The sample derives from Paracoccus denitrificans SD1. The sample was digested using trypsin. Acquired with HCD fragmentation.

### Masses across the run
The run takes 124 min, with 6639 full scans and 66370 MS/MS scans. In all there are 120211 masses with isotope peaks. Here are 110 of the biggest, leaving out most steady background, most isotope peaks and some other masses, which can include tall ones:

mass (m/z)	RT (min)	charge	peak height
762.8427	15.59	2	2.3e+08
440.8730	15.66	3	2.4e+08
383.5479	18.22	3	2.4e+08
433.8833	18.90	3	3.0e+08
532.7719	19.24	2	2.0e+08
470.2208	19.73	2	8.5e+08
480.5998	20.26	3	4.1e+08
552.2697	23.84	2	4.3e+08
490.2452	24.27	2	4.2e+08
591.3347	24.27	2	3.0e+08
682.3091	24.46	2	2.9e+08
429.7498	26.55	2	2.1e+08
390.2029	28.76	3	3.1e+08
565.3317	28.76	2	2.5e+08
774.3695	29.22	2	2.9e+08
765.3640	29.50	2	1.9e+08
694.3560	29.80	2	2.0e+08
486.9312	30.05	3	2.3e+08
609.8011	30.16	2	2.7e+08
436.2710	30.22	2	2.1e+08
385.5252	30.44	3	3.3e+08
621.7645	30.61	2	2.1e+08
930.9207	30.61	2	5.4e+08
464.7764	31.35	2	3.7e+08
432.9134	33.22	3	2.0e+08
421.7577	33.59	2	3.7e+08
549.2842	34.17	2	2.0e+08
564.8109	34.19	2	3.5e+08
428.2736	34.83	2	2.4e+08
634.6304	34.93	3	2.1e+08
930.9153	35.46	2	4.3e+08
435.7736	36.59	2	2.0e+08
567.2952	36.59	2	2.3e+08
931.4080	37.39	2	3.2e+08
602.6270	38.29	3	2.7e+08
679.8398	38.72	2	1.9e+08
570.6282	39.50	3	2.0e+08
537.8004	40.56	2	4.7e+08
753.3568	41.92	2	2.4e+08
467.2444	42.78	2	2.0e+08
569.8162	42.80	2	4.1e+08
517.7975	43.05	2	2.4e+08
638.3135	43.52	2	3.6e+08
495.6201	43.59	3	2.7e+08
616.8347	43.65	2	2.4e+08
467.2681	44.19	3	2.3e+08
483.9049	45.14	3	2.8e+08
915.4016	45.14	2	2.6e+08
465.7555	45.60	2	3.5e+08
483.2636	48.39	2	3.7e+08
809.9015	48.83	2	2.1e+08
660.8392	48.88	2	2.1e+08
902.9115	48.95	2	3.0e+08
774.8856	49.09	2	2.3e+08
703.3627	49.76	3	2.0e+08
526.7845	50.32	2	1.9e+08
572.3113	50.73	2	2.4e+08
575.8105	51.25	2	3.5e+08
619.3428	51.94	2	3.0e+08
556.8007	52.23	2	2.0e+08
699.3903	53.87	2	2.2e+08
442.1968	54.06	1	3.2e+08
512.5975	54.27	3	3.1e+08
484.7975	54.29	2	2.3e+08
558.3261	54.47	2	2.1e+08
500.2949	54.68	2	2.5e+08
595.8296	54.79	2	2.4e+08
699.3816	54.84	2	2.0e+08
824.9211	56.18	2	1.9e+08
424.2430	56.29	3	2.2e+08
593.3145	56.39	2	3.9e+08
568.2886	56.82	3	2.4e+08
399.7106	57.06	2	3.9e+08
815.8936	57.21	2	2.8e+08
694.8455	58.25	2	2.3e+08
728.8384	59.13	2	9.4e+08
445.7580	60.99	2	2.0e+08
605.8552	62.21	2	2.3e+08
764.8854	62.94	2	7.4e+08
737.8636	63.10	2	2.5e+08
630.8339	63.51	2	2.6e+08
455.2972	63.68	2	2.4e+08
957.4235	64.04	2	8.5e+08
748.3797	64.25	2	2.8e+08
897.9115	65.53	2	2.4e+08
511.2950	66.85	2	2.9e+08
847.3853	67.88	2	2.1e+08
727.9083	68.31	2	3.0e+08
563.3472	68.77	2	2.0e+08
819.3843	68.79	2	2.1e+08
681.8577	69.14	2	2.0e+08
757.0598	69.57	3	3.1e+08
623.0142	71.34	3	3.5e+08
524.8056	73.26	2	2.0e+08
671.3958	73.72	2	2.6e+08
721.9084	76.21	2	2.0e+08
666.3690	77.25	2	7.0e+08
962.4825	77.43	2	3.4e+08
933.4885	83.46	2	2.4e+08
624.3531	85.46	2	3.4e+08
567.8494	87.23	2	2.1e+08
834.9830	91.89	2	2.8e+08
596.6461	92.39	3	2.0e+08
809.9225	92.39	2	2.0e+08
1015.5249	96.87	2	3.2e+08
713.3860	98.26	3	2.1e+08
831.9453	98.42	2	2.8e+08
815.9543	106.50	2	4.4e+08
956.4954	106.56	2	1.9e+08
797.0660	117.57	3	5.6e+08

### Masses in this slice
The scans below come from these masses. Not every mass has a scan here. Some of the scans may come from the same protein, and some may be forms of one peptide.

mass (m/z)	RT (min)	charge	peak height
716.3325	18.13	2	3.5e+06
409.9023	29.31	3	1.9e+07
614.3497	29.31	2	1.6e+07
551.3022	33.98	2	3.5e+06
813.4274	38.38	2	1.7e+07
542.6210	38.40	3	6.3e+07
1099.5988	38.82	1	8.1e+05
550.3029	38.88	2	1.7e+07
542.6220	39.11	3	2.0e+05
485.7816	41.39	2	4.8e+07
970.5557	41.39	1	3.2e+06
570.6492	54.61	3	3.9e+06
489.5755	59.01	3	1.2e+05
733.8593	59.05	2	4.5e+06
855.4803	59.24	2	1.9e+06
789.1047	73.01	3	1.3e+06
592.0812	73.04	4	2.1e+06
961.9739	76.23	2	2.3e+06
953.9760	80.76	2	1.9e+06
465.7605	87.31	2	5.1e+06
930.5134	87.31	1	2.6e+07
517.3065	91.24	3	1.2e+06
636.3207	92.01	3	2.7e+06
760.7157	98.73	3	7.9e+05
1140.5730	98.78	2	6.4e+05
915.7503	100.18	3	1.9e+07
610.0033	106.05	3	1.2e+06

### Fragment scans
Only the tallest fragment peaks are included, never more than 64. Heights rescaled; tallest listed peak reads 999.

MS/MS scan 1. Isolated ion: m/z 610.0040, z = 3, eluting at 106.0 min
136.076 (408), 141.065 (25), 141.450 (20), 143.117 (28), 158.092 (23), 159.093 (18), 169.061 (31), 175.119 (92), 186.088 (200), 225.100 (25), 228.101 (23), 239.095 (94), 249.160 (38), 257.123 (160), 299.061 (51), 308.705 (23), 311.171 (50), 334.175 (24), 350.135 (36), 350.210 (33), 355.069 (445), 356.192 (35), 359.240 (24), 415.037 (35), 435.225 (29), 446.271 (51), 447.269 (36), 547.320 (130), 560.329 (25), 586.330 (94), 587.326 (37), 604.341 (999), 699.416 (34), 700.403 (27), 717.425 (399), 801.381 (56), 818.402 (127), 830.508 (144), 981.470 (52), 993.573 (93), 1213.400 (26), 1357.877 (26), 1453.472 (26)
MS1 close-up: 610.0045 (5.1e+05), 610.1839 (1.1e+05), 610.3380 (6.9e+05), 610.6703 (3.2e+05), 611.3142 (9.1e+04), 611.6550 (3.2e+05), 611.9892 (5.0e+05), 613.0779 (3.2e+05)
Possible peptides: unidentified

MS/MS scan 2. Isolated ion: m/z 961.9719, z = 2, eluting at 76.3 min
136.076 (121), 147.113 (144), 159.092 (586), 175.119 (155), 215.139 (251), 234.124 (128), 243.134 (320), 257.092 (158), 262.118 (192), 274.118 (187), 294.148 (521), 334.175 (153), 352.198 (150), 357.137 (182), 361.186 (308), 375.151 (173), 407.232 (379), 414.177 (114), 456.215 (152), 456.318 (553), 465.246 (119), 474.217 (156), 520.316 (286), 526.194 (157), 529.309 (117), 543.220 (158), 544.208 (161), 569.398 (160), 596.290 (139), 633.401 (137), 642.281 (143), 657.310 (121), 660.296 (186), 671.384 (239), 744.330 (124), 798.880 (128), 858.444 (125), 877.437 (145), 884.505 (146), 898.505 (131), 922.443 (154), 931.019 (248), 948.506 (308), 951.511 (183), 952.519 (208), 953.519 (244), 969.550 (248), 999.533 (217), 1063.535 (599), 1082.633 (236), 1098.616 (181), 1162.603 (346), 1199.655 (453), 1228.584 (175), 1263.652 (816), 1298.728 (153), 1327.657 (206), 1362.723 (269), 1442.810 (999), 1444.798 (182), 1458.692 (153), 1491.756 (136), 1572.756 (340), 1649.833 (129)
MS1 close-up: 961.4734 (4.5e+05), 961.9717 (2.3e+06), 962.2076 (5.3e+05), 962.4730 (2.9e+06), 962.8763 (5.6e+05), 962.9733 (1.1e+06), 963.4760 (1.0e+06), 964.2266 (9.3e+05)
Possible peptides:
1) WSGTEVTVDGEELLIM(ox)K	0.99
Protein: Co-chaperonin GroES (groES, Q9Z463)
Fragment annotation: 147.113 is y1 | 159.092 is W immonium | 274.118 is b2 | 294.148 is y2 | 375.151 is int. SGTE | 407.232 is y3 | 414.177 is b4-H2O | 456.318 is y4-CH4SO | 520.316 is y4 | 543.220 is b5-H2O | 569.398 is y5-CH4SO | 633.401 is y5 | 660.296 is b6 | 884.505 is y8-CH4SO | 948.506 is y8 | 999.533 is y9-CH4SO | 1063.535 is y9 | 1162.603 is y10 | 1199.655 is y11-CH4SO | 1263.652 is y11 | 1298.728 is y12-CH4SO | 1362.723 is y12 | 1491.756 is y13 | 1649.833 is y15

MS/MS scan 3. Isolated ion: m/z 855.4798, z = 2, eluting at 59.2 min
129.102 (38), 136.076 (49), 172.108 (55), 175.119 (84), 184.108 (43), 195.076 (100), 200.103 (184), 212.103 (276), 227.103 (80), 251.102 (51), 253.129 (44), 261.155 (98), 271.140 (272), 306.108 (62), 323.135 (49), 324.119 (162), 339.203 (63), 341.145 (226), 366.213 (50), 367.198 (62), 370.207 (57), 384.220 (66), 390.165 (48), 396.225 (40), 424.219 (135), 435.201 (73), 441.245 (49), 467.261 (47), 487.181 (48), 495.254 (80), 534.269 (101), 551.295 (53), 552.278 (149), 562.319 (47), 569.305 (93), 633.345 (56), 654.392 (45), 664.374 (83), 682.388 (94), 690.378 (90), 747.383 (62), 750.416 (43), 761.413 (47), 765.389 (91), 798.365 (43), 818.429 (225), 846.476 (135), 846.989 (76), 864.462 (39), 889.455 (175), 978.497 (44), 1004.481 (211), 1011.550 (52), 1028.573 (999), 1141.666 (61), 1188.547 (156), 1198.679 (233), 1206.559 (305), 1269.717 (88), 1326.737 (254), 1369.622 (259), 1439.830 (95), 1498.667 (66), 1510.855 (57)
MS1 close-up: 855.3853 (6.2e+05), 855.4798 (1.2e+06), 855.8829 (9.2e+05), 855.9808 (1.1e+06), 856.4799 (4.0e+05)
Possible peptides:
1) QAALGAGLPLGAGATTVNK	0.99
Protein: Acetyl-CoA acetyltransferase (Pden_2907, A1B647)
Fragment annotation: 129.102 is y1-H2O | 172.108 is a2 | 200.103 is b2 | 253.129 is b3-H2O | 261.155 is y2 | 271.140 is b3 | 339.203 is int. AGLP | 366.213 is b4-H2O | 367.198 is b4-NH3 | 384.220 is b4 | 396.225 is int. PLGAG | 424.219 is b5-NH3 | 441.245 is b5 | 467.261 is int. PLGAGA | 495.254 is b6-NH3 | 551.295 is b7-H2O | 552.278 is b7-NH3 | 562.319 is y5 | 569.305 is b7 | 654.392 is a8 | 664.374 is b8-H2O | 682.388 is b8 | 690.378 is y7 | 761.413 is y8 | 818.429 is y9 | 846.476 is parent-H2O++ | 1011.550 is y11-NH3 | 1028.573 is y11 | 1141.666 is y12 | 1198.679 is y13 | 1269.717 is y14 | 1326.737 is y15 | 1439.830 is y16 | 1510.855 is y17
Probably co-isolated: NPEYWDAANVVM(ox)ER, charge 2, m/z 855.38; its peaks: 175.119 is y1 | 212.103 is b2 | 341.145 is b3 | 1206.559 is y10 | 1369.622 is y11 | 1498.667 is y12

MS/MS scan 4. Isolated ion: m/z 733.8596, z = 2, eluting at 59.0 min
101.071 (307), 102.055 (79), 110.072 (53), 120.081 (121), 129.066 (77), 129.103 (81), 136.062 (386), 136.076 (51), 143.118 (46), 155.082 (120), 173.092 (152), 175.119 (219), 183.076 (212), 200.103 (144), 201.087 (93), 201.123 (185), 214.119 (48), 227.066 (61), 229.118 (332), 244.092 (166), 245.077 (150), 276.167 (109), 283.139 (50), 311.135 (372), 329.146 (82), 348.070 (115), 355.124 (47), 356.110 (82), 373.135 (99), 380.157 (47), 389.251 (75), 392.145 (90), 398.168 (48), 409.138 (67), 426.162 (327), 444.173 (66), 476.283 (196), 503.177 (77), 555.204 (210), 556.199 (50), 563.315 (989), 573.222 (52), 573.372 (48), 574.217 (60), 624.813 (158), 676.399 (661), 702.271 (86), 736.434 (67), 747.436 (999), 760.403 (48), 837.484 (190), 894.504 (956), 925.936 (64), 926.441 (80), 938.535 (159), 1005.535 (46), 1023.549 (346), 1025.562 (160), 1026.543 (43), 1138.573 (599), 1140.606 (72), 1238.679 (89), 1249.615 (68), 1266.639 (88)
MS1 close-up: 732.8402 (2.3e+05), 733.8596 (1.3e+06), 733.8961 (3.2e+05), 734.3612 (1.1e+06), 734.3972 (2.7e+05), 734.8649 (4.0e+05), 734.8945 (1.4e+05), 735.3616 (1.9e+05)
Possible peptides:
1) EAQDEFAISSLTR	0.99
Protein: Acetyl-CoA acetyltransferase (Pden_2907, A1B647)
Fragment annotation: 101.071 is Q immonium | 102.055 is a1 | 120.081 is F immonium | 173.092 is a2 | 175.119 is y1 | 183.076 is b2-H2O | 200.103 is int. AQ | 201.087 is b2 | 201.123 is int. IS | 227.066 is int. DE-H2O | 244.092 is int. QD | 245.077 is int. DE | 276.167 is y2 | 311.135 is b3-H2O | 329.146 is b3 | 355.124 is int. QDE-H2O | 373.135 is int. QDE | 389.251 is y3 | 392.145 is int. DEF | 426.162 is b4-H2O | 444.173 is b4 | 476.283 is y4 | 555.204 is b5-H2O | 563.315 is y5 | 624.813 is y11-H2O++ | 676.399 is y6 | 702.271 is b6-H2O | 747.436 is y7 | 894.504 is y8 | 1005.535 is y9-H2O | 1023.549 is y9 | 1138.573 is y10 | 1249.615 is y11-NH3 | 1266.639 is y11
Probably co-isolated: VEVNSTTYTALLR, charge 2, m/z 733.90; its peaks: 229.118 is b2 | 573.372 is y5 | 736.434 is y6 | 837.484 is y7 | 938.535 is y8 | 1025.562 is y9 | 1238.679 is y11

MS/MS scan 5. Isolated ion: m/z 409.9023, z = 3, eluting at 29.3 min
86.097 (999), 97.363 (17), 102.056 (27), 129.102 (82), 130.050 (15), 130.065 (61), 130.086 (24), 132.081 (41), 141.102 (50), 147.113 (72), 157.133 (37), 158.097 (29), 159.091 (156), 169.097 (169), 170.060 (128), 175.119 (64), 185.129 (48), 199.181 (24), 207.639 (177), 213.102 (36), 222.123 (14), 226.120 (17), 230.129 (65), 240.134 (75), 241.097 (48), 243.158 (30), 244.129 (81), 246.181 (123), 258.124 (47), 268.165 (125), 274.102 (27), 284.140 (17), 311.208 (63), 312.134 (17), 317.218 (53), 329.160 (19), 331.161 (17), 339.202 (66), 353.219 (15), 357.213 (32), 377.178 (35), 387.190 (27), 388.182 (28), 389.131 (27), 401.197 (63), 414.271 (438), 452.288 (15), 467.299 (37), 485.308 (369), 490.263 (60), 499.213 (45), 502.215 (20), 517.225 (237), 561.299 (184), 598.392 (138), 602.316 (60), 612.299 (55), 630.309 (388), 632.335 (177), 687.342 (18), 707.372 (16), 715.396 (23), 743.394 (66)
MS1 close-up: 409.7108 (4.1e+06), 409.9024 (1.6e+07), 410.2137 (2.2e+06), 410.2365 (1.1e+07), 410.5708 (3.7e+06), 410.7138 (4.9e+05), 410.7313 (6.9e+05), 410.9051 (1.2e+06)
Possible peptides:
1) KDSGELIAPAVK	0.99
Protein: Co-chaperonin GroES (groES, Q9Z463)
Fragment annotation: 86.097 is L/I immonium | 102.056 is E immonium | 129.102 is y1-H2O | 130.086 is y1-NH3 | 141.102 is int. AP-CO | 147.113 is y1 | 157.133 is int. IA-CO | 169.097 is int. AP | 185.129 is int. IA | 207.639 is y4++ | 226.120 is b2-H2O | 240.134 is int. APA | 243.158 is y5++ | 244.129 is b2 | 246.181 is y2 | 268.165 is int. PAV | 274.102 is int. SGE | 317.218 is y3 | 331.161 is b3 | 339.202 is int. APAV | 353.219 is int. IAPA | 387.190 is int. SGEL | 388.182 is b4 | 389.131 is int. DSGE | 414.271 is y4 | 485.308 is y5 | 499.213 is b5-H2O | 517.225 is b5 | 598.392 is y6 | 602.316 is a6 | 612.299 is b6-H2O | 630.309 is b6 | 715.396 is a7 | 743.394 is b7
Probably co-isolated: WAALSDR, charge 2, m/z 409.71; its peaks: 175.119 is y1 | 258.124 is b2 | 329.160 is b3 | 377.178 is y3 | 490.263 is y4 | 561.299 is y5 | 632.335 is y6

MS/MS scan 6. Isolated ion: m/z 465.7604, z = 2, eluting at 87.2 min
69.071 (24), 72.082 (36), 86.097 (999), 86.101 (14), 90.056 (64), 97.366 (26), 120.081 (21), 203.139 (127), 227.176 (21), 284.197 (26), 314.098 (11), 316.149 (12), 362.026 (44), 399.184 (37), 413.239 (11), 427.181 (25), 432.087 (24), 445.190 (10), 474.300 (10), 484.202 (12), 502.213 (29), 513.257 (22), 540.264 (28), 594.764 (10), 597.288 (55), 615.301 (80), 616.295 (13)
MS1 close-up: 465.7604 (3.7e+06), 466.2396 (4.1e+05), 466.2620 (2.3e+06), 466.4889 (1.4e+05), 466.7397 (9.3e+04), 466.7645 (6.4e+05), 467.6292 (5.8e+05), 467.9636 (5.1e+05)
Possible peptides:
1) ESDILGIIA	0.99
Protein: Co-chaperonin GroES (groES, Q9Z463)
Fragment annotation: 86.097 is L/I immonium | 90.056 is y1 | 203.139 is y2 | 227.176 is int. IL | 284.197 is int. ILG | 314.098 is b3-H2O | 316.149 is int. SDI | 427.181 is b4-H2O | 445.190 is b4 | 540.264 is b5-H2O | 597.288 is b6-H2O | 615.301 is b6

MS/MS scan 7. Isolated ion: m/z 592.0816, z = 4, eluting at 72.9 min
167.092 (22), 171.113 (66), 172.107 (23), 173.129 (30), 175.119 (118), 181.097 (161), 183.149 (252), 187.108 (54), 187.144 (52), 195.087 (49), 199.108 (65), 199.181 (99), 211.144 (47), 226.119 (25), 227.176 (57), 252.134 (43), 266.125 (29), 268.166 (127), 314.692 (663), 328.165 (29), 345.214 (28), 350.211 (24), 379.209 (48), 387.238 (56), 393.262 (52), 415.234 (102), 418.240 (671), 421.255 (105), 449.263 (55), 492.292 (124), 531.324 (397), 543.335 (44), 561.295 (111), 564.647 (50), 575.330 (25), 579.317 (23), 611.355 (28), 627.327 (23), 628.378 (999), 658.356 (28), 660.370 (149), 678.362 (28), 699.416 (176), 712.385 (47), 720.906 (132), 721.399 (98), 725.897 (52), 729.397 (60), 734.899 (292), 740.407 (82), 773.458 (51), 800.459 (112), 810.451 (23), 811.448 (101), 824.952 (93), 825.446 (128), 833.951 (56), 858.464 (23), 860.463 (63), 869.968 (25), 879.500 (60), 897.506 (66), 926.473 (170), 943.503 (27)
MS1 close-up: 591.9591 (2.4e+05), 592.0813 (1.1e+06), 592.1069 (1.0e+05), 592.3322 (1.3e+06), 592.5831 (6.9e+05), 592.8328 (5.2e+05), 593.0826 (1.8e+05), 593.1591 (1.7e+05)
Possible peptides:
1) ILGHATFADKPGLFPTAPIGSVR	0.99
Protein: Acetyl-CoA acetyltransferase (Pden_2907, A1B647)
Fragment annotation: 167.092 is int. GH-CO | 171.113 is int. LG | 172.107 is y3-H2O++ | 175.119 is y1 | 181.097 is int. PT-H2O | 183.149 is int. PI-CO | 187.108 is int. SV | 195.087 is int. GH | 199.108 is int. PT | 199.181 is a2 | 211.144 is int. PI | 227.176 is b2 | 266.125 is int. GHA | 268.166 is int. PGL | 314.692 is y6++ | 350.211 is y7++ | 379.209 is int. LGHA | 393.262 is a4 | 415.234 is int. PGLF | 418.240 is y4 | 421.255 is b4 | 449.263 is y9++ | 492.292 is b5 | 531.324 is y5 | 575.330 is b6-H2O | 611.355 is y6-NH3 | 628.378 is y6 | 699.416 is y7 | 725.897 is b14-H2O++ | 734.899 is b14++ | 740.407 is b7 | 800.459 is y8 | 811.448 is b8 | 824.952 is b16-H2O++ | 825.446 is b16-NH3++ | 833.951 is b16++ | 860.463 is b17-H2O++ | 879.500 is y9-H2O | 897.506 is y9 | 926.473 is b9

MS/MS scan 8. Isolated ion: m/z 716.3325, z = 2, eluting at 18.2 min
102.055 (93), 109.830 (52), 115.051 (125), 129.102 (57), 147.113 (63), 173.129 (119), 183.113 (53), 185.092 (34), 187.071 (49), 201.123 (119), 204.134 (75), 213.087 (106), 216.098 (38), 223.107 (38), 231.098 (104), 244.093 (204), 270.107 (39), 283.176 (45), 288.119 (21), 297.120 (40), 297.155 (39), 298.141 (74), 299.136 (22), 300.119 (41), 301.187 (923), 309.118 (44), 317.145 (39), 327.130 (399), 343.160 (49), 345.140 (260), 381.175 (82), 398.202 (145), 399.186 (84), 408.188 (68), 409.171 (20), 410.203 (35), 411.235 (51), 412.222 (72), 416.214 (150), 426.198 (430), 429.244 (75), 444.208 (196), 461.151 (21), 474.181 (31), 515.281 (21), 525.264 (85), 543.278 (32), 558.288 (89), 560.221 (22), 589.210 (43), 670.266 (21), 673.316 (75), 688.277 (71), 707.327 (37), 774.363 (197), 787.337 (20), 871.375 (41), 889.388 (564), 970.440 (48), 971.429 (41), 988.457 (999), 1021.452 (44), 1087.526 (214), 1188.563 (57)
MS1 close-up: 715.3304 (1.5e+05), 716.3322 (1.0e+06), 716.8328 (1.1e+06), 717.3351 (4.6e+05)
Possible peptides:
1) GGETVVDTDEQPGK	0.99
Protein: Acetyl-CoA acetyltransferase (Pden_2907, A1B647)
Fragment annotation: 102.055 is E immonium | 115.051 is b2 | 129.102 is y1-H2O | 147.113 is y1 | 173.129 is int. TV-CO | 183.113 is int. TV-H2O | 187.071 is int. GE | 201.123 is int. TV | 204.134 is y2 | 213.087 is int. ET-H2O | 216.098 is a3 | 231.098 is int. ET | 244.093 is b3 | 270.107 is int. GET-H2O | 283.176 is y3-H2O | 288.119 is int. GET | 301.187 is y3 | 317.145 is a4 | 327.130 is b4-H2O | 345.140 is b4 | 411.235 is y4-H2O | 412.222 is y4-NH3 | 416.214 is a5 | 426.198 is b5-H2O | 429.244 is y4 | 444.208 is b5 | 461.151 is int. DTDE | 474.181 is int. TDEQ | 515.281 is a6 | 525.264 is b6-H2O | 543.278 is b6 | 558.288 is y5 | 673.316 is y6 | 707.327 is parent-H2O++ | 774.363 is y7 | 871.375 is y8-H2O | 889.388 is y8 | 970.440 is y9-H2O | 971.429 is y9-NH3 | 988.457 is y9 | 1087.526 is y10

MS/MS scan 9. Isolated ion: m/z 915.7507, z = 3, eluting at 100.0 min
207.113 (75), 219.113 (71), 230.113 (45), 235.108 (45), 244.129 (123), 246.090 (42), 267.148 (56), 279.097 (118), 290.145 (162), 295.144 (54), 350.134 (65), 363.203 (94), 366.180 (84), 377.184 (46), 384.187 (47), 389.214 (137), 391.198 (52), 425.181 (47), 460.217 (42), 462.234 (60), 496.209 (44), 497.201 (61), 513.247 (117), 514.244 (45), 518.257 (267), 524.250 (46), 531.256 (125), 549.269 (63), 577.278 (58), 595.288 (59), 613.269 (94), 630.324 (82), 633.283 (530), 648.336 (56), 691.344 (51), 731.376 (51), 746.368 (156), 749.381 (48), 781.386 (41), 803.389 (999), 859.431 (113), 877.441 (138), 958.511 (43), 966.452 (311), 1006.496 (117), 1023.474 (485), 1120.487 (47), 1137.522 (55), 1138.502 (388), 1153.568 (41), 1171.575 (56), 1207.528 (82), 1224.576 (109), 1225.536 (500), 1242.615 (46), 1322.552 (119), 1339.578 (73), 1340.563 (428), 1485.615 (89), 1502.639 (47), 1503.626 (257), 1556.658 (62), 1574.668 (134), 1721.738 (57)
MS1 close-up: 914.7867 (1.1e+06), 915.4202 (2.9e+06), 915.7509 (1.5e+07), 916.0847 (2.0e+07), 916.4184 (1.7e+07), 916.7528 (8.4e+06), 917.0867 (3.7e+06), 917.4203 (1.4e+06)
Possible peptides: unidentified
Part of the spectrum fits: SVGFSAVTGAFFAYDSNGYGIDEVDR, charge 3, m/z 915.42; its peaks: 244.129 is b3 | 290.145 is y2 | 389.214 is y3 | 391.198 is b4 | 518.257 is y4 | 549.269 is b6 | 633.283 is y5 | 648.336 is b7 | 746.368 is y6 | 749.381 is b8 | 803.389 is y7 | 877.441 is b10 | 966.452 is y8 | 1023.474 is y9 | 1137.522 is y10 | 1171.575 is b12 | 1242.615 is b13 | 1339.578 is y12 | 1502.639 is y13

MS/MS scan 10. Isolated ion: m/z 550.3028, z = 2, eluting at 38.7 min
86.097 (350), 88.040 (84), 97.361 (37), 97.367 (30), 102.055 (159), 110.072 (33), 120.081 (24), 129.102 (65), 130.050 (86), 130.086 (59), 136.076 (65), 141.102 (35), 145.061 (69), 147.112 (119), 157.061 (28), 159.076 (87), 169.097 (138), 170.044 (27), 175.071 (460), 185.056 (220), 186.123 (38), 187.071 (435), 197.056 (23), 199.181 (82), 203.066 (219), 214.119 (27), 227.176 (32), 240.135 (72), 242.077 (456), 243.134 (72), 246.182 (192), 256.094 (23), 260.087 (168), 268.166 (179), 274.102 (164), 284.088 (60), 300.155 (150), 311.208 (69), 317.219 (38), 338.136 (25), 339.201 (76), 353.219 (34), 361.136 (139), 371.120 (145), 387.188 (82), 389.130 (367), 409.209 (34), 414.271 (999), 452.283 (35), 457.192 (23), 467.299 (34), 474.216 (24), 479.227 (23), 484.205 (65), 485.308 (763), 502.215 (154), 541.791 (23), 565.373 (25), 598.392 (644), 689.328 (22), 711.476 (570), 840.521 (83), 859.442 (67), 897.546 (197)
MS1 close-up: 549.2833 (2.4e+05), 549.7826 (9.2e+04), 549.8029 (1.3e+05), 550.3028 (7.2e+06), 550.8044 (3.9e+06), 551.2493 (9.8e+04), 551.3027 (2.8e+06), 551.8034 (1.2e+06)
Relative to scan 5, the neutral mass is about 128.09 Da lighter. Shared peaks include scan 5's y1, y2, y3, y4, y5 and y6. Moved by the same mass: that scan's b3 to 203.066 (b2 here), b4 to 260.087 (b3 here), b5 to 389.130 (b4 here), b6 to 502.215 (b5 here).
Possible peptides:
1) DSGELIAPAVK	0.99
Protein: Co-chaperonin GroES (groES, Q9Z463)
Fragment annotation: 86.097 is L/I immonium | 88.040 is a1 | 102.055 is E immonium | 129.102 is y1-H2O | 130.086 is y1-NH3 | 141.102 is int. AP-CO | 145.061 is int. SG | 147.112 is y1 | 159.076 is int. GE-CO | 169.097 is int. AP | 175.071 is a2 | 185.056 is b2-H2O | 187.071 is int. GE | 199.181 is int. LI-CO | 203.066 is b2 | 227.176 is int. LI | 240.135 is int. APA | 242.077 is b3-H2O | 243.134 is int. EL | 246.182 is y2 | 256.094 is int. SGE-H2O | 260.087 is b3 | 268.166 is int. PAV | 274.102 is int. SGE | 300.155 is int. GEL | 317.219 is y3 | 339.201 is int. APAV | 353.219 is int. IAPA | 361.136 is a4 | 371.120 is b4-H2O | 387.188 is int. SGEL | 389.130 is b4 | 414.271 is y4 | 474.216 is a5 | 484.205 is b5-H2O | 485.308 is y5 | 502.215 is b5 | 541.791 is parent-NH3++ | 598.392 is y6 | 711.476 is y7 | 840.521 is y8 | 897.546 is y9

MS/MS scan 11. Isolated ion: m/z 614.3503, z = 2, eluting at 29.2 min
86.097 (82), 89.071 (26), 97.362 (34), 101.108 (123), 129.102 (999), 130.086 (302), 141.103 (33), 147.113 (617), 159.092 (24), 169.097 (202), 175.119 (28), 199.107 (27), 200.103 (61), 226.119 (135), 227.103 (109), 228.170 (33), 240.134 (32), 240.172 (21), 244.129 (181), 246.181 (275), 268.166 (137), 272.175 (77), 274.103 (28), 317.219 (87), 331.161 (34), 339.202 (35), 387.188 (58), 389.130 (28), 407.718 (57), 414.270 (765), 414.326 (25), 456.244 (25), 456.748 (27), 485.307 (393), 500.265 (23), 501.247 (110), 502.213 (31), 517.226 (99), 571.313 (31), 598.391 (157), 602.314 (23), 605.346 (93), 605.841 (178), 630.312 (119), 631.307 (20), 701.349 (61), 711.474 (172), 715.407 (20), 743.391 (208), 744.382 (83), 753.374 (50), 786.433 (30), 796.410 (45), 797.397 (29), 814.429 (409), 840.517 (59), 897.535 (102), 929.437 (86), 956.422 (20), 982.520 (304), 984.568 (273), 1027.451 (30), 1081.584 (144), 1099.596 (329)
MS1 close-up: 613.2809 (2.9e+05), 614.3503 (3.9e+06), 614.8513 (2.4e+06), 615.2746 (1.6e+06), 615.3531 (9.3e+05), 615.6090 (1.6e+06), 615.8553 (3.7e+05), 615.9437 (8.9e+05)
Same neutral mass as scan 5, at another charge and at about the same time. Recurring here: scan 5's b6, b7, y1, y2, y3, y4, y5 and y6.
Possible peptides:
1) KDSGELIAPAVK	0.99
Protein: Co-chaperonin GroES (groES, Q9Z463)
Fragment annotation: 86.097 is L/I immonium | 101.108 is a1 | 129.102 is y1-H2O | 130.086 is y1-NH3 | 141.103 is int. AP-CO | 147.113 is y1 | 169.097 is int. AP | 226.119 is b2-H2O | 227.103 is b2-NH3 | 228.170 is y2-H2O | 240.134 is int. APA | 244.129 is b2 | 246.181 is y2 | 268.166 is int. PAV | 274.103 is int. SGE | 317.219 is y3 | 331.161 is b3 | 339.202 is int. APAV | 387.188 is int. SGEL | 389.130 is int. DSGE | 407.718 is b8++ | 414.270 is y4 | 456.244 is b9++ | 456.748 is b9++ isotope | 485.307 is y5 | 517.226 is b5 | 598.391 is y6 | 602.314 is a6 | 605.346 is parent-H2O++ | 605.841 is parent-NH3++ | 630.312 is b6 | 711.474 is y7 | 743.391 is b7 | 786.433 is a8 | 797.397 is b8-NH3 | 814.429 is b8 | 840.517 is y8 | 897.535 is y9 | 982.520 is b10 | 984.568 is y10 | 1081.584 is b11 | 1099.596 is y11

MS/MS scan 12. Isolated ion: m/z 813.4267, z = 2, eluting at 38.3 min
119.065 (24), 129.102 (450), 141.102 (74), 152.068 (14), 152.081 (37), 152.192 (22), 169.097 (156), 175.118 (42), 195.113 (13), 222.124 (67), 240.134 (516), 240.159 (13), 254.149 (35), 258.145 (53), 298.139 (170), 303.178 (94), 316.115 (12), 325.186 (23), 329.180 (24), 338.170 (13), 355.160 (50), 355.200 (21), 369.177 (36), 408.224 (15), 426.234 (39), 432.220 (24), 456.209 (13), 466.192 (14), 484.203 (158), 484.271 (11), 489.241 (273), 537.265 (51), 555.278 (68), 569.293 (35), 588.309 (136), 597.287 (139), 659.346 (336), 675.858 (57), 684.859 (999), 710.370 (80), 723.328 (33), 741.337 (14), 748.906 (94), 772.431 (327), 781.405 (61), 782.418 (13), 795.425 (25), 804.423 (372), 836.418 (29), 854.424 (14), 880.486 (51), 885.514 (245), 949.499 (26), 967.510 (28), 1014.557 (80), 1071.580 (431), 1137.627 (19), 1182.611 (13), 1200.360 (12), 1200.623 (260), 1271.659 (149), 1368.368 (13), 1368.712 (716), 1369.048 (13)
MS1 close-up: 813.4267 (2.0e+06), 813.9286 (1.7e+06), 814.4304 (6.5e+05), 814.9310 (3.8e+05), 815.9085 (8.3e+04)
Possible peptides:
1) EKPAEGEIIAVGEGAR	0.99
Protein: a variant or close relative of Co-chaperonin GroES (groES, Q9Z463)
Fragment annotation: 141.102 is int. PA-CO | 169.097 is int. PA | 175.118 is y1 | 240.134 is b2-H2O | 258.145 is b2 | 298.139 is int. PAE | 303.178 is y3 | 316.115 is int. EGE | 338.170 is b3-NH3 | 355.160 is int. PAEG | 355.200 is b3 | 408.224 is b4-H2O | 426.234 is b4 | 432.220 is y4 | 484.203 is int. PAEGE | 489.241 is y5 | 537.265 is b5-H2O | 555.278 is b5 | 588.309 is y6 | 597.287 is int. PAEGEI | 659.346 is y7 | 675.858 is y14-H2O++ | 684.859 is y14++ | 723.328 is b7-H2O | 741.337 is b7 | 748.906 is y15++ | 772.431 is y8 | 804.423 is parent-H2O++ | 836.418 is b8-H2O | 854.424 is b8 | 885.514 is y9 | 949.499 is b9-H2O | 967.510 is b9 | 1014.557 is y10 | 1071.580 is y11 | 1182.611 is y12-H2O | 1200.623 is y12 | 1271.659 is y13 | 1368.712 is y14

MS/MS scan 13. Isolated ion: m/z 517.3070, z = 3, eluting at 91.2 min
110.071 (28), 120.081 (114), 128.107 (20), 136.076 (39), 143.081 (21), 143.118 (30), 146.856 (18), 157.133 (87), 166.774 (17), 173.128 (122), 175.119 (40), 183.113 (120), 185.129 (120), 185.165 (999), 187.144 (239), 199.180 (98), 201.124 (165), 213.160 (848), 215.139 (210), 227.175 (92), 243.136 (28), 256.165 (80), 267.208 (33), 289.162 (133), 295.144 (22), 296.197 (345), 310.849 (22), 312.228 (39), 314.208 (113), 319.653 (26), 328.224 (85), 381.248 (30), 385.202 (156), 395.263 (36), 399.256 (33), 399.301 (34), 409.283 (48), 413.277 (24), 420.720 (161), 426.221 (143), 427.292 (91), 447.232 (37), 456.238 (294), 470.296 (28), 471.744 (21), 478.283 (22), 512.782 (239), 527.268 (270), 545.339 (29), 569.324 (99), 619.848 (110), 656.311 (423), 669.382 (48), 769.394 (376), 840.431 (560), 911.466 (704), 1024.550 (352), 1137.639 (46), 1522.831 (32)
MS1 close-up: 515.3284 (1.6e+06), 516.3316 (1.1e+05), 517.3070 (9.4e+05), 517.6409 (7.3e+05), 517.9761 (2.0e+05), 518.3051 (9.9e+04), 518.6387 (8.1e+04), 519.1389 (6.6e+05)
Possible peptides:
1) VLVTLLAALETHGGR	0.99
Protein: Acetyl-CoA acetyltransferase (Pden_2907, A1B647)
Fragment annotation: 110.071 is H immonium | 143.081 is int. AA | 157.133 is int. LA-CO | 173.128 is int. VT-CO | 175.119 is y1 | 183.113 is int. VT-H2O | 185.129 is int. LA | 185.165 is a2 | 187.144 is int. TL-CO | 199.180 is int. LL-CO | 201.124 is int. VT | 213.160 is b2 | 215.139 is int. TL | 227.175 is int. LL | 243.136 is int. LE | 256.165 is int. LAA | 289.162 is y3 | 296.197 is int. LVT-H2O | 312.228 is b3 | 314.208 is int. LVT | 319.653 is y6-H2O++ | 328.224 is int. TLL | 385.202 is y7++ | 395.263 is b4-H2O | 413.277 is b4 | 420.720 is y8++ | 426.221 is y4 | 427.292 is int. LVTL | 447.232 is y9-H2O++ | 456.238 is y9++ | 512.782 is y10++ | 527.268 is y5 | 569.324 is y11++ | 619.848 is y12++ | 656.311 is y6 | 669.382 is y13++ | 769.394 is y7 | 840.431 is y8 | 911.466 is y9 | 1024.550 is y10 | 1137.639 is y11

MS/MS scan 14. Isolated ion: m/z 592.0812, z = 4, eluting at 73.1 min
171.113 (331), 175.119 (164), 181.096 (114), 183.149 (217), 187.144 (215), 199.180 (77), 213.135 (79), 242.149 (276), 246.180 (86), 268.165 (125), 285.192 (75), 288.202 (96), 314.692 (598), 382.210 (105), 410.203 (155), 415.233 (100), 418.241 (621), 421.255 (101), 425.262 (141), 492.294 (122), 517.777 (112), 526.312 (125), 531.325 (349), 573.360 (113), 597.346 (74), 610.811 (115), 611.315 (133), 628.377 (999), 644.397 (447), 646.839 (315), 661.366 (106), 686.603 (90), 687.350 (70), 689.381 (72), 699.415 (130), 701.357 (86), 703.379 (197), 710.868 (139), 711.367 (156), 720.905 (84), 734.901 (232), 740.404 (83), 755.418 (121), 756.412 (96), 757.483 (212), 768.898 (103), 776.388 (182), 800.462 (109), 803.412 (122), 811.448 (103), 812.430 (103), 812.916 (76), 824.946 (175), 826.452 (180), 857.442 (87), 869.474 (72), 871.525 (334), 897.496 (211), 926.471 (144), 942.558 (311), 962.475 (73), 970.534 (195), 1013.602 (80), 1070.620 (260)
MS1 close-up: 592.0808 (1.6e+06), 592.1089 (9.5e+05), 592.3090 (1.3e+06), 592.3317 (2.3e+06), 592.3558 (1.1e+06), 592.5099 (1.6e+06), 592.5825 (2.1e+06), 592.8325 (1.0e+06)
The same precursor as scan 7 and at about the same time. The peaks in common include scan 7's b14++, y1, y4, y5, y6, y6++, y7 and y8.
Possible peptides:
1) ILGHATFADKPGLFPTAPIGSVR	0.99
Protein: Acetyl-CoA acetyltransferase (Pden_2907, A1B647)
Fragment annotation: 175.119 is y1 | 199.180 is a2 | 268.165 is int. PGL | 314.692 is y6++ | 415.233 is int. PGLF | 418.241 is y4 | 421.255 is b4 | 492.294 is b5 | 531.325 is y5 | 628.377 is y6 | 661.366 is b13++ | 699.415 is y7 | 734.901 is b14++ | 740.404 is b7 | 800.462 is y8 | 811.448 is b8 | 824.946 is b16-H2O++ | 869.474 is b17++ | 926.471 is b9

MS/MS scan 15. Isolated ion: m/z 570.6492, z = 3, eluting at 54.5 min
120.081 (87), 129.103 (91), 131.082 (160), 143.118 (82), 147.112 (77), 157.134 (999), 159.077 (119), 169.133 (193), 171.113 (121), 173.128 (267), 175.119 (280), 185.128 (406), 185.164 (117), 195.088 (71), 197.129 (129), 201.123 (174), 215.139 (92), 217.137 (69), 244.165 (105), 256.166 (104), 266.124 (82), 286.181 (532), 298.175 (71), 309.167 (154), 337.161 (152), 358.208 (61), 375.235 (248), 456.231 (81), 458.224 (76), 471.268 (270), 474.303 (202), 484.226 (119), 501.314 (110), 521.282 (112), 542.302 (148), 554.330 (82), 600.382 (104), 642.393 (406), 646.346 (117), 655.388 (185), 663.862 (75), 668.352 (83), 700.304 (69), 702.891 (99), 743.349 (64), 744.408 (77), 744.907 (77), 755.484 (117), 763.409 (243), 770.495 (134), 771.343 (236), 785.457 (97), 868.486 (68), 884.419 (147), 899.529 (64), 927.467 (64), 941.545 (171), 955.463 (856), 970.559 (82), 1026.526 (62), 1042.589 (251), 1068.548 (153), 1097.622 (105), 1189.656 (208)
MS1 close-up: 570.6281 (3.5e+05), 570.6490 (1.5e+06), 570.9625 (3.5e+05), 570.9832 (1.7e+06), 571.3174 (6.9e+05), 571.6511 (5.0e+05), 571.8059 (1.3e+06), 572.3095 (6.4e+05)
Possible peptides:
1) AIAAGHFTGEIAPVTVR	0.99
Protein: Acetyl-CoA acetyltransferase (Pden_2907, A1B647)
Fragment annotation: 120.081 is F immonium | 131.082 is int. TG-CO | 157.134 is a2 | 159.077 is int. TG | 169.133 is int. PV-CO | 173.128 is int. VT-CO | 175.119 is y1 | 185.128 is b2 | 195.088 is int. GH | 197.129 is int. PV | 201.123 is int. VT | 256.166 is b3 | 266.124 is int. AGH | 286.181 is y5++ | 298.175 is int. PVT | 337.161 is int. AAGH | 358.208 is y3-NH3 | 375.235 is y3 | 474.303 is y4 | 521.282 is b6 | 554.330 is y5-NH3 | 642.393 is y6 | 663.862 is y12++ | 668.352 is b7 | 755.484 is y7 | 763.409 is y15++ | 927.467 is a10 | 941.545 is y9 | 955.463 is b10 | 1042.589 is y10 | 1068.548 is b11 | 1189.656 is y11

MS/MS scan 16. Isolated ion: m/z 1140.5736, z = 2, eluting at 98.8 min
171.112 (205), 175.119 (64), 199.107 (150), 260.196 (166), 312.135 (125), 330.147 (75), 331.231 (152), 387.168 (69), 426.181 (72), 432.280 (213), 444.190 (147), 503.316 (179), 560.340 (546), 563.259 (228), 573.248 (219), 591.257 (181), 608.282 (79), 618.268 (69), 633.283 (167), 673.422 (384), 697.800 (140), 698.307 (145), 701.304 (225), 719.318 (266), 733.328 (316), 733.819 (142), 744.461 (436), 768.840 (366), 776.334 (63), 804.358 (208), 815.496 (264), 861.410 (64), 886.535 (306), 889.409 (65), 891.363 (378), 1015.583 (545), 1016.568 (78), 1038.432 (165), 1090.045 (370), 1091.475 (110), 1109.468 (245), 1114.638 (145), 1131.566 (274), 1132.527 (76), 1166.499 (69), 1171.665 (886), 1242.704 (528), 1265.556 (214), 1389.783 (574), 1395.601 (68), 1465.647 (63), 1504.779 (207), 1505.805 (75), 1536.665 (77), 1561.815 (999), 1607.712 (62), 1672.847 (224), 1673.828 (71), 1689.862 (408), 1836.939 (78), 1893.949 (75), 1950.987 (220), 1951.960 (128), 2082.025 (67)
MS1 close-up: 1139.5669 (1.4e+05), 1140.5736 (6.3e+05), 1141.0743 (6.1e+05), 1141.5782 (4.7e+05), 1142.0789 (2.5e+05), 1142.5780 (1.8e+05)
Possible peptides:
1) TPMGGFQGDFAGVEAAALGATAIK	0.99
Protein: Acetyl-CoA acetyltransferase (Pden_2907, A1B647)
Fragment annotation: 171.112 is a2 | 199.107 is b2 | 260.196 is y2 | 312.135 is b3-H2O | 330.147 is b3 | 331.231 is y3 | 387.168 is b4 | 426.181 is b5-H2O | 432.280 is y4 | 444.190 is b5 | 503.316 is y5 | 560.340 is y6 | 563.259 is a6 | 573.248 is b6-H2O | 591.257 is b6 | 618.268 is int. PMGGFQ | 673.422 is y7 | 701.304 is b7-H2O | 719.318 is b7 | 744.461 is y8 | 776.334 is b8 | 815.496 is y9 | 886.535 is y10 | 891.363 is b9 | 1015.583 is y11 | 1038.432 is b10 | 1090.045 is y23++ | 1109.468 is b11 | 1114.638 is y12 | 1131.566 is parent-H2O++ | 1166.499 is b12 | 1171.665 is y13 | 1242.704 is y14 | 1265.556 is b13 | 1389.783 is y15 | 1465.647 is b15 | 1504.779 is y16 | 1536.665 is b16 | 1561.815 is y17 | 1607.712 is b17 | 1672.847 is y18-NH3 | 1689.862 is y18 | 1836.939 is y19 | 1893.949 is y20 | 1950.987 is y21 | 2082.025 is y22

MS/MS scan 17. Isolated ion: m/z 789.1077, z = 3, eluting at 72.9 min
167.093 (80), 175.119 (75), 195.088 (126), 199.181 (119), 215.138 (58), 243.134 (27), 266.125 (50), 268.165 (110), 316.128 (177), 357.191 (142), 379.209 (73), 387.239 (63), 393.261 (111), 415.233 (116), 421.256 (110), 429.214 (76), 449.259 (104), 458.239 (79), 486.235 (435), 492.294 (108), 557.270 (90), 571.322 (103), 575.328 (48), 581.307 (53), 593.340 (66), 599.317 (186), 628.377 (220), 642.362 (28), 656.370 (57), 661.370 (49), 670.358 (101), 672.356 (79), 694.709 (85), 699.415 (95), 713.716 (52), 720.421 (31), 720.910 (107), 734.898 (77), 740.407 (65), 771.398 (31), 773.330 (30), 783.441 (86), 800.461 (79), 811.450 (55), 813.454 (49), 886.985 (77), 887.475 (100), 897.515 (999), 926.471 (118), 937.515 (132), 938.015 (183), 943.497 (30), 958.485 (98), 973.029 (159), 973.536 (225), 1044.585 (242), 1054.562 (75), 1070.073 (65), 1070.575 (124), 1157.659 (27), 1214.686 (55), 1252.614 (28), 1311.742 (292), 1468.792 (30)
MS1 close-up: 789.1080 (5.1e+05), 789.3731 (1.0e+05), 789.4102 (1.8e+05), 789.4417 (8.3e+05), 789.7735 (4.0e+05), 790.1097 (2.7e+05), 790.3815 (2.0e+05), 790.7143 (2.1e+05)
Same neutral mass as scan 7, in a different charge state and at about the same time. The peaks in common include that scan's b9, b14++, y1, y6, y7, y8, y9 and y9++.
Possible peptides:
1) ILGHATFADKPGLFPTAPIGSVR	0.99
Protein: Acetyl-CoA acetyltransferase (Pden_2907, A1B647)
Fragment annotation: 167.093 is int. GH-CO | 175.119 is y1 | 195.088 is int. GH | 199.181 is a2 | 266.125 is int. GHA | 268.165 is int. PGL | 379.209 is int. LGHA | 393.261 is a4 | 415.233 is int. PGLF | 421.256 is b4 | 449.259 is y9++ | 492.294 is b5 | 575.328 is b6-H2O | 593.340 is b6 | 628.377 is y6 | 656.370 is y13++ | 661.370 is b13++ | 694.709 is y20+++ | 699.415 is y7 | 713.716 is y21+++ | 720.421 is y14++ | 734.898 is b14++ | 740.407 is b7 | 800.461 is y8 | 811.450 is b8 | 813.454 is y16++ | 886.985 is y17++ | 897.515 is y9 | 926.471 is b9 | 937.515 is y18++ | 938.015 is y18++ isotope | 973.029 is y19++ | 973.536 is y19++ isotope | 1044.585 is y10 | 1054.562 is b10 | 1070.073 is y21++ | 1070.575 is y21++ isotope | 1157.659 is y11 | 1214.686 is y12 | 1311.742 is y13 | 1468.792 is b14

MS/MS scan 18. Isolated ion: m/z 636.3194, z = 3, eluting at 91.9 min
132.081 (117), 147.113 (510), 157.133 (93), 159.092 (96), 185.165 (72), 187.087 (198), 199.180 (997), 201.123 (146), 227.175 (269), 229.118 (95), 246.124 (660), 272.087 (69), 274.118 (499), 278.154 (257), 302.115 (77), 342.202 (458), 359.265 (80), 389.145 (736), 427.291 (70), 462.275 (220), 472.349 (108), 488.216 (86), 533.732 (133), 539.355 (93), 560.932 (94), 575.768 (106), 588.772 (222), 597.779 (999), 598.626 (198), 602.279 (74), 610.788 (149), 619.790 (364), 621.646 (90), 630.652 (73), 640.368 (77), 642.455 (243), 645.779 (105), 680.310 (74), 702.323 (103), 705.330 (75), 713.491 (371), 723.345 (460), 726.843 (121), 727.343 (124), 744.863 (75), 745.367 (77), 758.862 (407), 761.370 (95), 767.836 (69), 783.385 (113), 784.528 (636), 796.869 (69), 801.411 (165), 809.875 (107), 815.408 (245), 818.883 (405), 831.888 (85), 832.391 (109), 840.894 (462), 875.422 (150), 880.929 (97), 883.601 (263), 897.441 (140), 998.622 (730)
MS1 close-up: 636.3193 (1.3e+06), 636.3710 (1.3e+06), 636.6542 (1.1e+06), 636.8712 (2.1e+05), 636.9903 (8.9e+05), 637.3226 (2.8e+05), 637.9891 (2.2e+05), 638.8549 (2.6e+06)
Compared with scan 2, the neutral mass is about 15.99 Da lighter. The peaks in common include that scan's b2 and y1. Shifted by that mass: that scan's y2 to 278.154.
Possible peptides:
1) WSGTEVTVDGEELLIMK	0.60
Protein: Co-chaperonin GroES (groES, Q9Z463), if the peptide is right
Fragment annotation: 147.113 is y1 | 159.092 is W immonium | 246.124 is a2 | 274.118 is b2 | 278.154 is y2 | 630.652 is parent-NH3+++
Probably co-isolated: SWDVAAGILLVK, charge 2, m/z 636.37; its peaks: 359.265 is y3 | 389.145 is b3 | 472.349 is y4 | 488.216 is b4 | 642.455 is y6 | 713.491 is y7 | 784.528 is y8 | 883.601 is y9 | 998.622 is y10

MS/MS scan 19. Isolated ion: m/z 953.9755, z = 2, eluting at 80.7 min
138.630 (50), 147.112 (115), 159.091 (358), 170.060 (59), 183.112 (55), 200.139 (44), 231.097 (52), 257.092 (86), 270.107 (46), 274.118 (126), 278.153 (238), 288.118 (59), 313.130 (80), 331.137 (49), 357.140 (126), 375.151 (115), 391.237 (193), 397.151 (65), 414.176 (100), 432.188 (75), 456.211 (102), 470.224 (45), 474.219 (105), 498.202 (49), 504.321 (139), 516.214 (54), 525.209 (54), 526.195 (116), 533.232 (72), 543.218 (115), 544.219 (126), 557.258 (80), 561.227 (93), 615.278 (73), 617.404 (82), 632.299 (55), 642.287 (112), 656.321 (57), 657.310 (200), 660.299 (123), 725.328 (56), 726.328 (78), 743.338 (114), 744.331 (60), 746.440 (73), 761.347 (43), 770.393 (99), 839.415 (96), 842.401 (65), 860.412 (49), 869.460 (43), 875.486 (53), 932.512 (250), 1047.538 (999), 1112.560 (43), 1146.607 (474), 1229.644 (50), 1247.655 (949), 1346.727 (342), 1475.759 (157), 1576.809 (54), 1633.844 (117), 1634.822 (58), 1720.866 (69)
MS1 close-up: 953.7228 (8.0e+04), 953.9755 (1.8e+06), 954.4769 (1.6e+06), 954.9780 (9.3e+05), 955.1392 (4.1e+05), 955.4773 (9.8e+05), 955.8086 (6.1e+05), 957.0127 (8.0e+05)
Relative to scan 2, the neutral mass is about 15.99 Da lighter. Shared peaks include that scan's b2, b6 and y1. Shifted by that mass: that scan's y2 to 278.153, y3 to 391.237, y4 to 504.321, y5 to 617.404, y8 to 932.512.
Possible peptides:
1) WSGTEVTVDGEELLIMK	0.99
Protein: Co-chaperonin GroES (groES, Q9Z463)
Fragment annotation: 147.112 is y1 | 159.091 is W immonium | 231.097 is int. TE | 270.107 is int. GTE-H2O | 274.118 is b2 | 278.153 is y2 | 288.118 is int. GTE | 313.130 is b3-H2O | 331.137 is b3 | 375.151 is int. SGTE | 391.237 is y3 | 414.176 is b4-H2O | 432.188 is b4 | 504.321 is y4 | 533.232 is a5 | 543.218 is b5-H2O | 561.227 is b5 | 617.404 is y5 | 632.299 is a6 | 642.287 is b6-H2O | 660.299 is b6 | 743.338 is b7-H2O | 761.347 is b7 | 842.401 is b8-H2O | 860.412 is b8 | 875.486 is y7 | 932.512 is y8 | 1047.538 is y9 | 1146.607 is y10 | 1229.644 is y11-H2O | 1247.655 is y11 | 1346.727 is y12 | 1475.759 is y13 | 1576.809 is y14 | 1633.844 is y15 | 1720.866 is y16

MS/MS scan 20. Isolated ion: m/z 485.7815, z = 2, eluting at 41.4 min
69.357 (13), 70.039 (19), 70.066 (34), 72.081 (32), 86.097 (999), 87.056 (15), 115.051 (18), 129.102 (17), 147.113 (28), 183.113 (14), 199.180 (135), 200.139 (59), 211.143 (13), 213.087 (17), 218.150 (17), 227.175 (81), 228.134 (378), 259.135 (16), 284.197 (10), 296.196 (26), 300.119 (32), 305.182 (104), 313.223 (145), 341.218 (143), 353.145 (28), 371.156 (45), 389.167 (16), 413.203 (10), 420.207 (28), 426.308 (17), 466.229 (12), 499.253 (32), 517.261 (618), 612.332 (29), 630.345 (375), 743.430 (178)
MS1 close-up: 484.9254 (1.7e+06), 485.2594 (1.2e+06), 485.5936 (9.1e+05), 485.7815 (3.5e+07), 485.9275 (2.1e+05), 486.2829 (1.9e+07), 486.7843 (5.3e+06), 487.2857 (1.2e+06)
Possible peptides:
1) GGLIIPDSAK	0.99
Protein: Co-chaperonin GroES (groES, Q9Z463)
Fragment annotation: 70.066 is P immonium | 86.097 is L/I immonium | 87.056 is a2 | 115.051 is b2 | 129.102 is y1-H2O | 147.113 is y1 | 199.180 is int. LI-CO | 200.139 is a3 | 211.143 is int. IP | 213.087 is int. PD | 218.150 is y2 | 227.175 is int. LI | 228.134 is b3 | 259.135 is y5++ | 284.197 is int. GLI | 300.119 is int. PDS | 305.182 is y3 | 313.223 is a4 | 341.218 is b4 | 371.156 is int. PDSA | 413.203 is int. IPDS | 420.207 is y4 | 499.253 is y5-H2O | 517.261 is y5 | 612.332 is y6-H2O | 630.345 is y6 | 743.430 is y7

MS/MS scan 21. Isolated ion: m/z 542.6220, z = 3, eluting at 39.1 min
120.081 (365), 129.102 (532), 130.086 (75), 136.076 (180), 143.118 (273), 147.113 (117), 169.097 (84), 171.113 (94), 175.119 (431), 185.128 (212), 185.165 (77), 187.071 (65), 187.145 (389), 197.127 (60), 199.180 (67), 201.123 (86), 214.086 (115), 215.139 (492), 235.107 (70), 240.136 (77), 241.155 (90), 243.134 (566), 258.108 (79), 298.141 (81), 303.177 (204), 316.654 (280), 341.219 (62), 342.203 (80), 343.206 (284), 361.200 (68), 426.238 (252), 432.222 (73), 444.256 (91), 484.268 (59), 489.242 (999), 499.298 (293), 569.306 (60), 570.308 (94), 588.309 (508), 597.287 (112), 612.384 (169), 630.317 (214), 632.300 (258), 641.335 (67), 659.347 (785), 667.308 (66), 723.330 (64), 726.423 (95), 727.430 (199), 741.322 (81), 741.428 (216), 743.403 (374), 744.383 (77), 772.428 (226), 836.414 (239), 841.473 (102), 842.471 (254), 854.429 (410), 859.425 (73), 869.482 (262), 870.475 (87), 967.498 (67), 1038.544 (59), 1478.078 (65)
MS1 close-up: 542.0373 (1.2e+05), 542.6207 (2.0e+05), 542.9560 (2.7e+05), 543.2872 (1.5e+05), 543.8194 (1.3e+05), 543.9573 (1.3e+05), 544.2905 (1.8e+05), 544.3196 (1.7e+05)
The same neutral mass as scan 12, in a different charge state. Shared peaks include that scan's b9, y1, y3, y4, y5, y6, y7 and y8.
Possible peptides:
1) EKPAEGEIIAVGEGAR	0.99
Protein: a variant or close relative of Co-chaperonin GroES (groES, Q9Z463)
Fragment annotation: 169.097 is b3-H2O++ | 175.119 is y1 | 240.136 is b2-H2O | 258.108 is int. AEG | 298.141 is b6-NH3++ | 303.177 is y3 | 341.219 is int. IAVG | 426.238 is b4 | 432.222 is y4 | 484.268 is b9++ | 489.242 is y5 | 569.306 is b11++ | 570.308 is y6-H2O | 588.309 is y6 | 597.287 is int. PAEGEI | 641.335 is y7-H2O | 659.347 is y7 | 723.330 is b7-H2O | 772.428 is y8 | 836.414 is b8-H2O | 854.429 is b8 | 967.498 is b9 | 1038.544 is b10
Probably co-isolated: LEVLADTPAR, charge 2, m/z 542.80; its peaks: 243.134 is b2 | 342.203 is b3 | 444.256 is y4 | 630.317 is y6 | 743.403 is y7 | 842.471 is y8

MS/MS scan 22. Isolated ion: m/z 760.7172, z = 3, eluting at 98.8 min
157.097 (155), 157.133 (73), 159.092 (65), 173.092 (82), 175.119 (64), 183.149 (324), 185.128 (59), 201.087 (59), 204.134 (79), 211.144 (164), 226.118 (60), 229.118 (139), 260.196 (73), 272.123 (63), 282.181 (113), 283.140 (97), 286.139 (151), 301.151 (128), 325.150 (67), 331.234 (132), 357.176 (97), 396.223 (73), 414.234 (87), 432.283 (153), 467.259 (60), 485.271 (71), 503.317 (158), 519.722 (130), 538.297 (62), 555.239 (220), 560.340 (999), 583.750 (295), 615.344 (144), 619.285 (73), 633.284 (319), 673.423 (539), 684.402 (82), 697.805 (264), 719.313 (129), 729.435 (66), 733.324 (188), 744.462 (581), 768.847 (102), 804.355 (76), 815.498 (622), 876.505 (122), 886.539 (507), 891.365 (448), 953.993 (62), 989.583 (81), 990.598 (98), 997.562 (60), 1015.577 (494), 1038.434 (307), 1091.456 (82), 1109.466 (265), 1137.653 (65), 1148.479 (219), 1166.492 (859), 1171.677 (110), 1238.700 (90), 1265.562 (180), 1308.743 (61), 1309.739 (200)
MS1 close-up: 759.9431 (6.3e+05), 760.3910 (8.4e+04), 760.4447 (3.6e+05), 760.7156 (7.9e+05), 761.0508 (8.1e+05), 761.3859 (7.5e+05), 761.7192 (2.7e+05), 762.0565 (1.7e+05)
Same neutral mass as scan 16, in a different charge state and at about the same time. Recurring here: scan 16's y5, y6, y7, y8, y9, y10, y11 and y13.
Possible peptides:
1) TPMGGFQGDFAGVEAAALGATAIK	0.80
2) PTMGGFQGDFAGVEAAALGATAIK	0.20
Protein: Acetyl-CoA acetyltransferase (Pden_2907, A1B647), if the peptide is right
Fragment annotation (top candidate): 157.097 is int. GV | 157.133 is int. AL-CO | 173.092 is int. AT | 185.128 is int. AL | 201.087 is int. EA | 229.118 is int. VE | 260.196 is y2 | 272.123 is int. EAA | 286.139 is int. GVE | 301.151 is int. GATA | 331.234 is y3 | 357.176 is int. AGVE | 432.283 is y4 | 503.317 is y5 | 560.340 is y6 | 673.423 is y7 | 719.313 is b7 | 744.462 is y8 | 815.498 is y9 | 886.539 is y10 | 891.365 is b9 | 997.562 is y11-H2O | 1015.577 is y11 | 1038.434 is b10 | 1091.456 is b11-H2O | 1109.466 is b11 | 1148.479 is b12-H2O | 1166.492 is b12 | 1171.677 is y13 | 1265.562 is b13

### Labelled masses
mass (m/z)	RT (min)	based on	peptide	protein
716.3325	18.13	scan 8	GGETVVDTDEQPGK	Acetyl-CoA acetyltransferase (A1B647)
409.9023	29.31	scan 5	KDSGELIAPAVK	groES
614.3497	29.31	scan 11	KDSGELIAPAVK	groES
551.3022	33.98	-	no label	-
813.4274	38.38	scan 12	EKPAEGEIIAVGEGAR	a variant or close relative of groES
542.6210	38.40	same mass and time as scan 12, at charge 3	EKPAEGEIIAVGEGAR	a variant or close relative of groES
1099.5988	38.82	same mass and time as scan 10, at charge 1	DSGELIAPAVK	groES
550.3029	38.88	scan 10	DSGELIAPAVK	groES
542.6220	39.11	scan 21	EKPAEGEIIAVGEGAR	a variant or close relative of groES
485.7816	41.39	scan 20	GGLIIPDSAK	groES
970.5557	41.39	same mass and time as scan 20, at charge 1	GGLIIPDSAK	groES
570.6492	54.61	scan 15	AIAAGHFTGEIAPVTVR	Acetyl-CoA acetyltransferase (A1B647)
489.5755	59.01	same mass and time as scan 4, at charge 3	EAQDEFAISSLTR	Acetyl-CoA acetyltransferase (A1B647)
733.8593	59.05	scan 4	EAQDEFAISSLTR	Acetyl-CoA acetyltransferase (A1B647)
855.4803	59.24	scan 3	QAALGAGLPLGAGATTVNK	Acetyl-CoA acetyltransferase (A1B647)
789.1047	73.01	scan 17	ILGHATFADKPGLFPTAPIGSVR	Acetyl-CoA acetyltransferase (A1B647)
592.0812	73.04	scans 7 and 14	ILGHATFADKPGLFPTAPIGSVR	Acetyl-CoA acetyltransferase (A1B647)
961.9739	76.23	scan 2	WSGTEVTVDGEELLIM(ox)K	groES
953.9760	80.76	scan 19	WSGTEVTVDGEELLIMK	groES
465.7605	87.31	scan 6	ESDILGIIA	groES
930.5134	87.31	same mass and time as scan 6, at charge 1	ESDILGIIA	groES
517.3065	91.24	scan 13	VLVTLLAALETHGGR	Acetyl-CoA acetyltransferase (A1B647)
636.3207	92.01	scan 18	WSGTEVTVDGEELLIMK (uncertain)	groES, if the peptide is right
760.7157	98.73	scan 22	TPMGGFQGDFAGVEAAALGATAIK (uncertain)	Acetyl-CoA acetyltransferase (A1B647), if the peptide is right
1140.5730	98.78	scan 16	TPMGGFQGDFAGVEAAALGATAIK	Acetyl-CoA acetyltransferase (A1B647)
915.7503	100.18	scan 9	no label	-
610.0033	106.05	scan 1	no label	-

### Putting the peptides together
- Scans 2, 5, 6, 10, 11, 12, 19, 20 and 21: 6 peptides of Co-chaperonin GroES (groES, Q9Z463) or of its close relatives. Scan 18 may belong here too.
- Scans 3, 4, 7, 8, 13, 14, 15, 16 and 17: 7 peptides of Acetyl-CoA acetyltransferase (Pden_2907, A1B647). These scans cover residues 14-37, 68-86, 174-186, 190-206, 209-222, 275-297 and 357-371 of its 393 residues. Scan 22 may belong here too.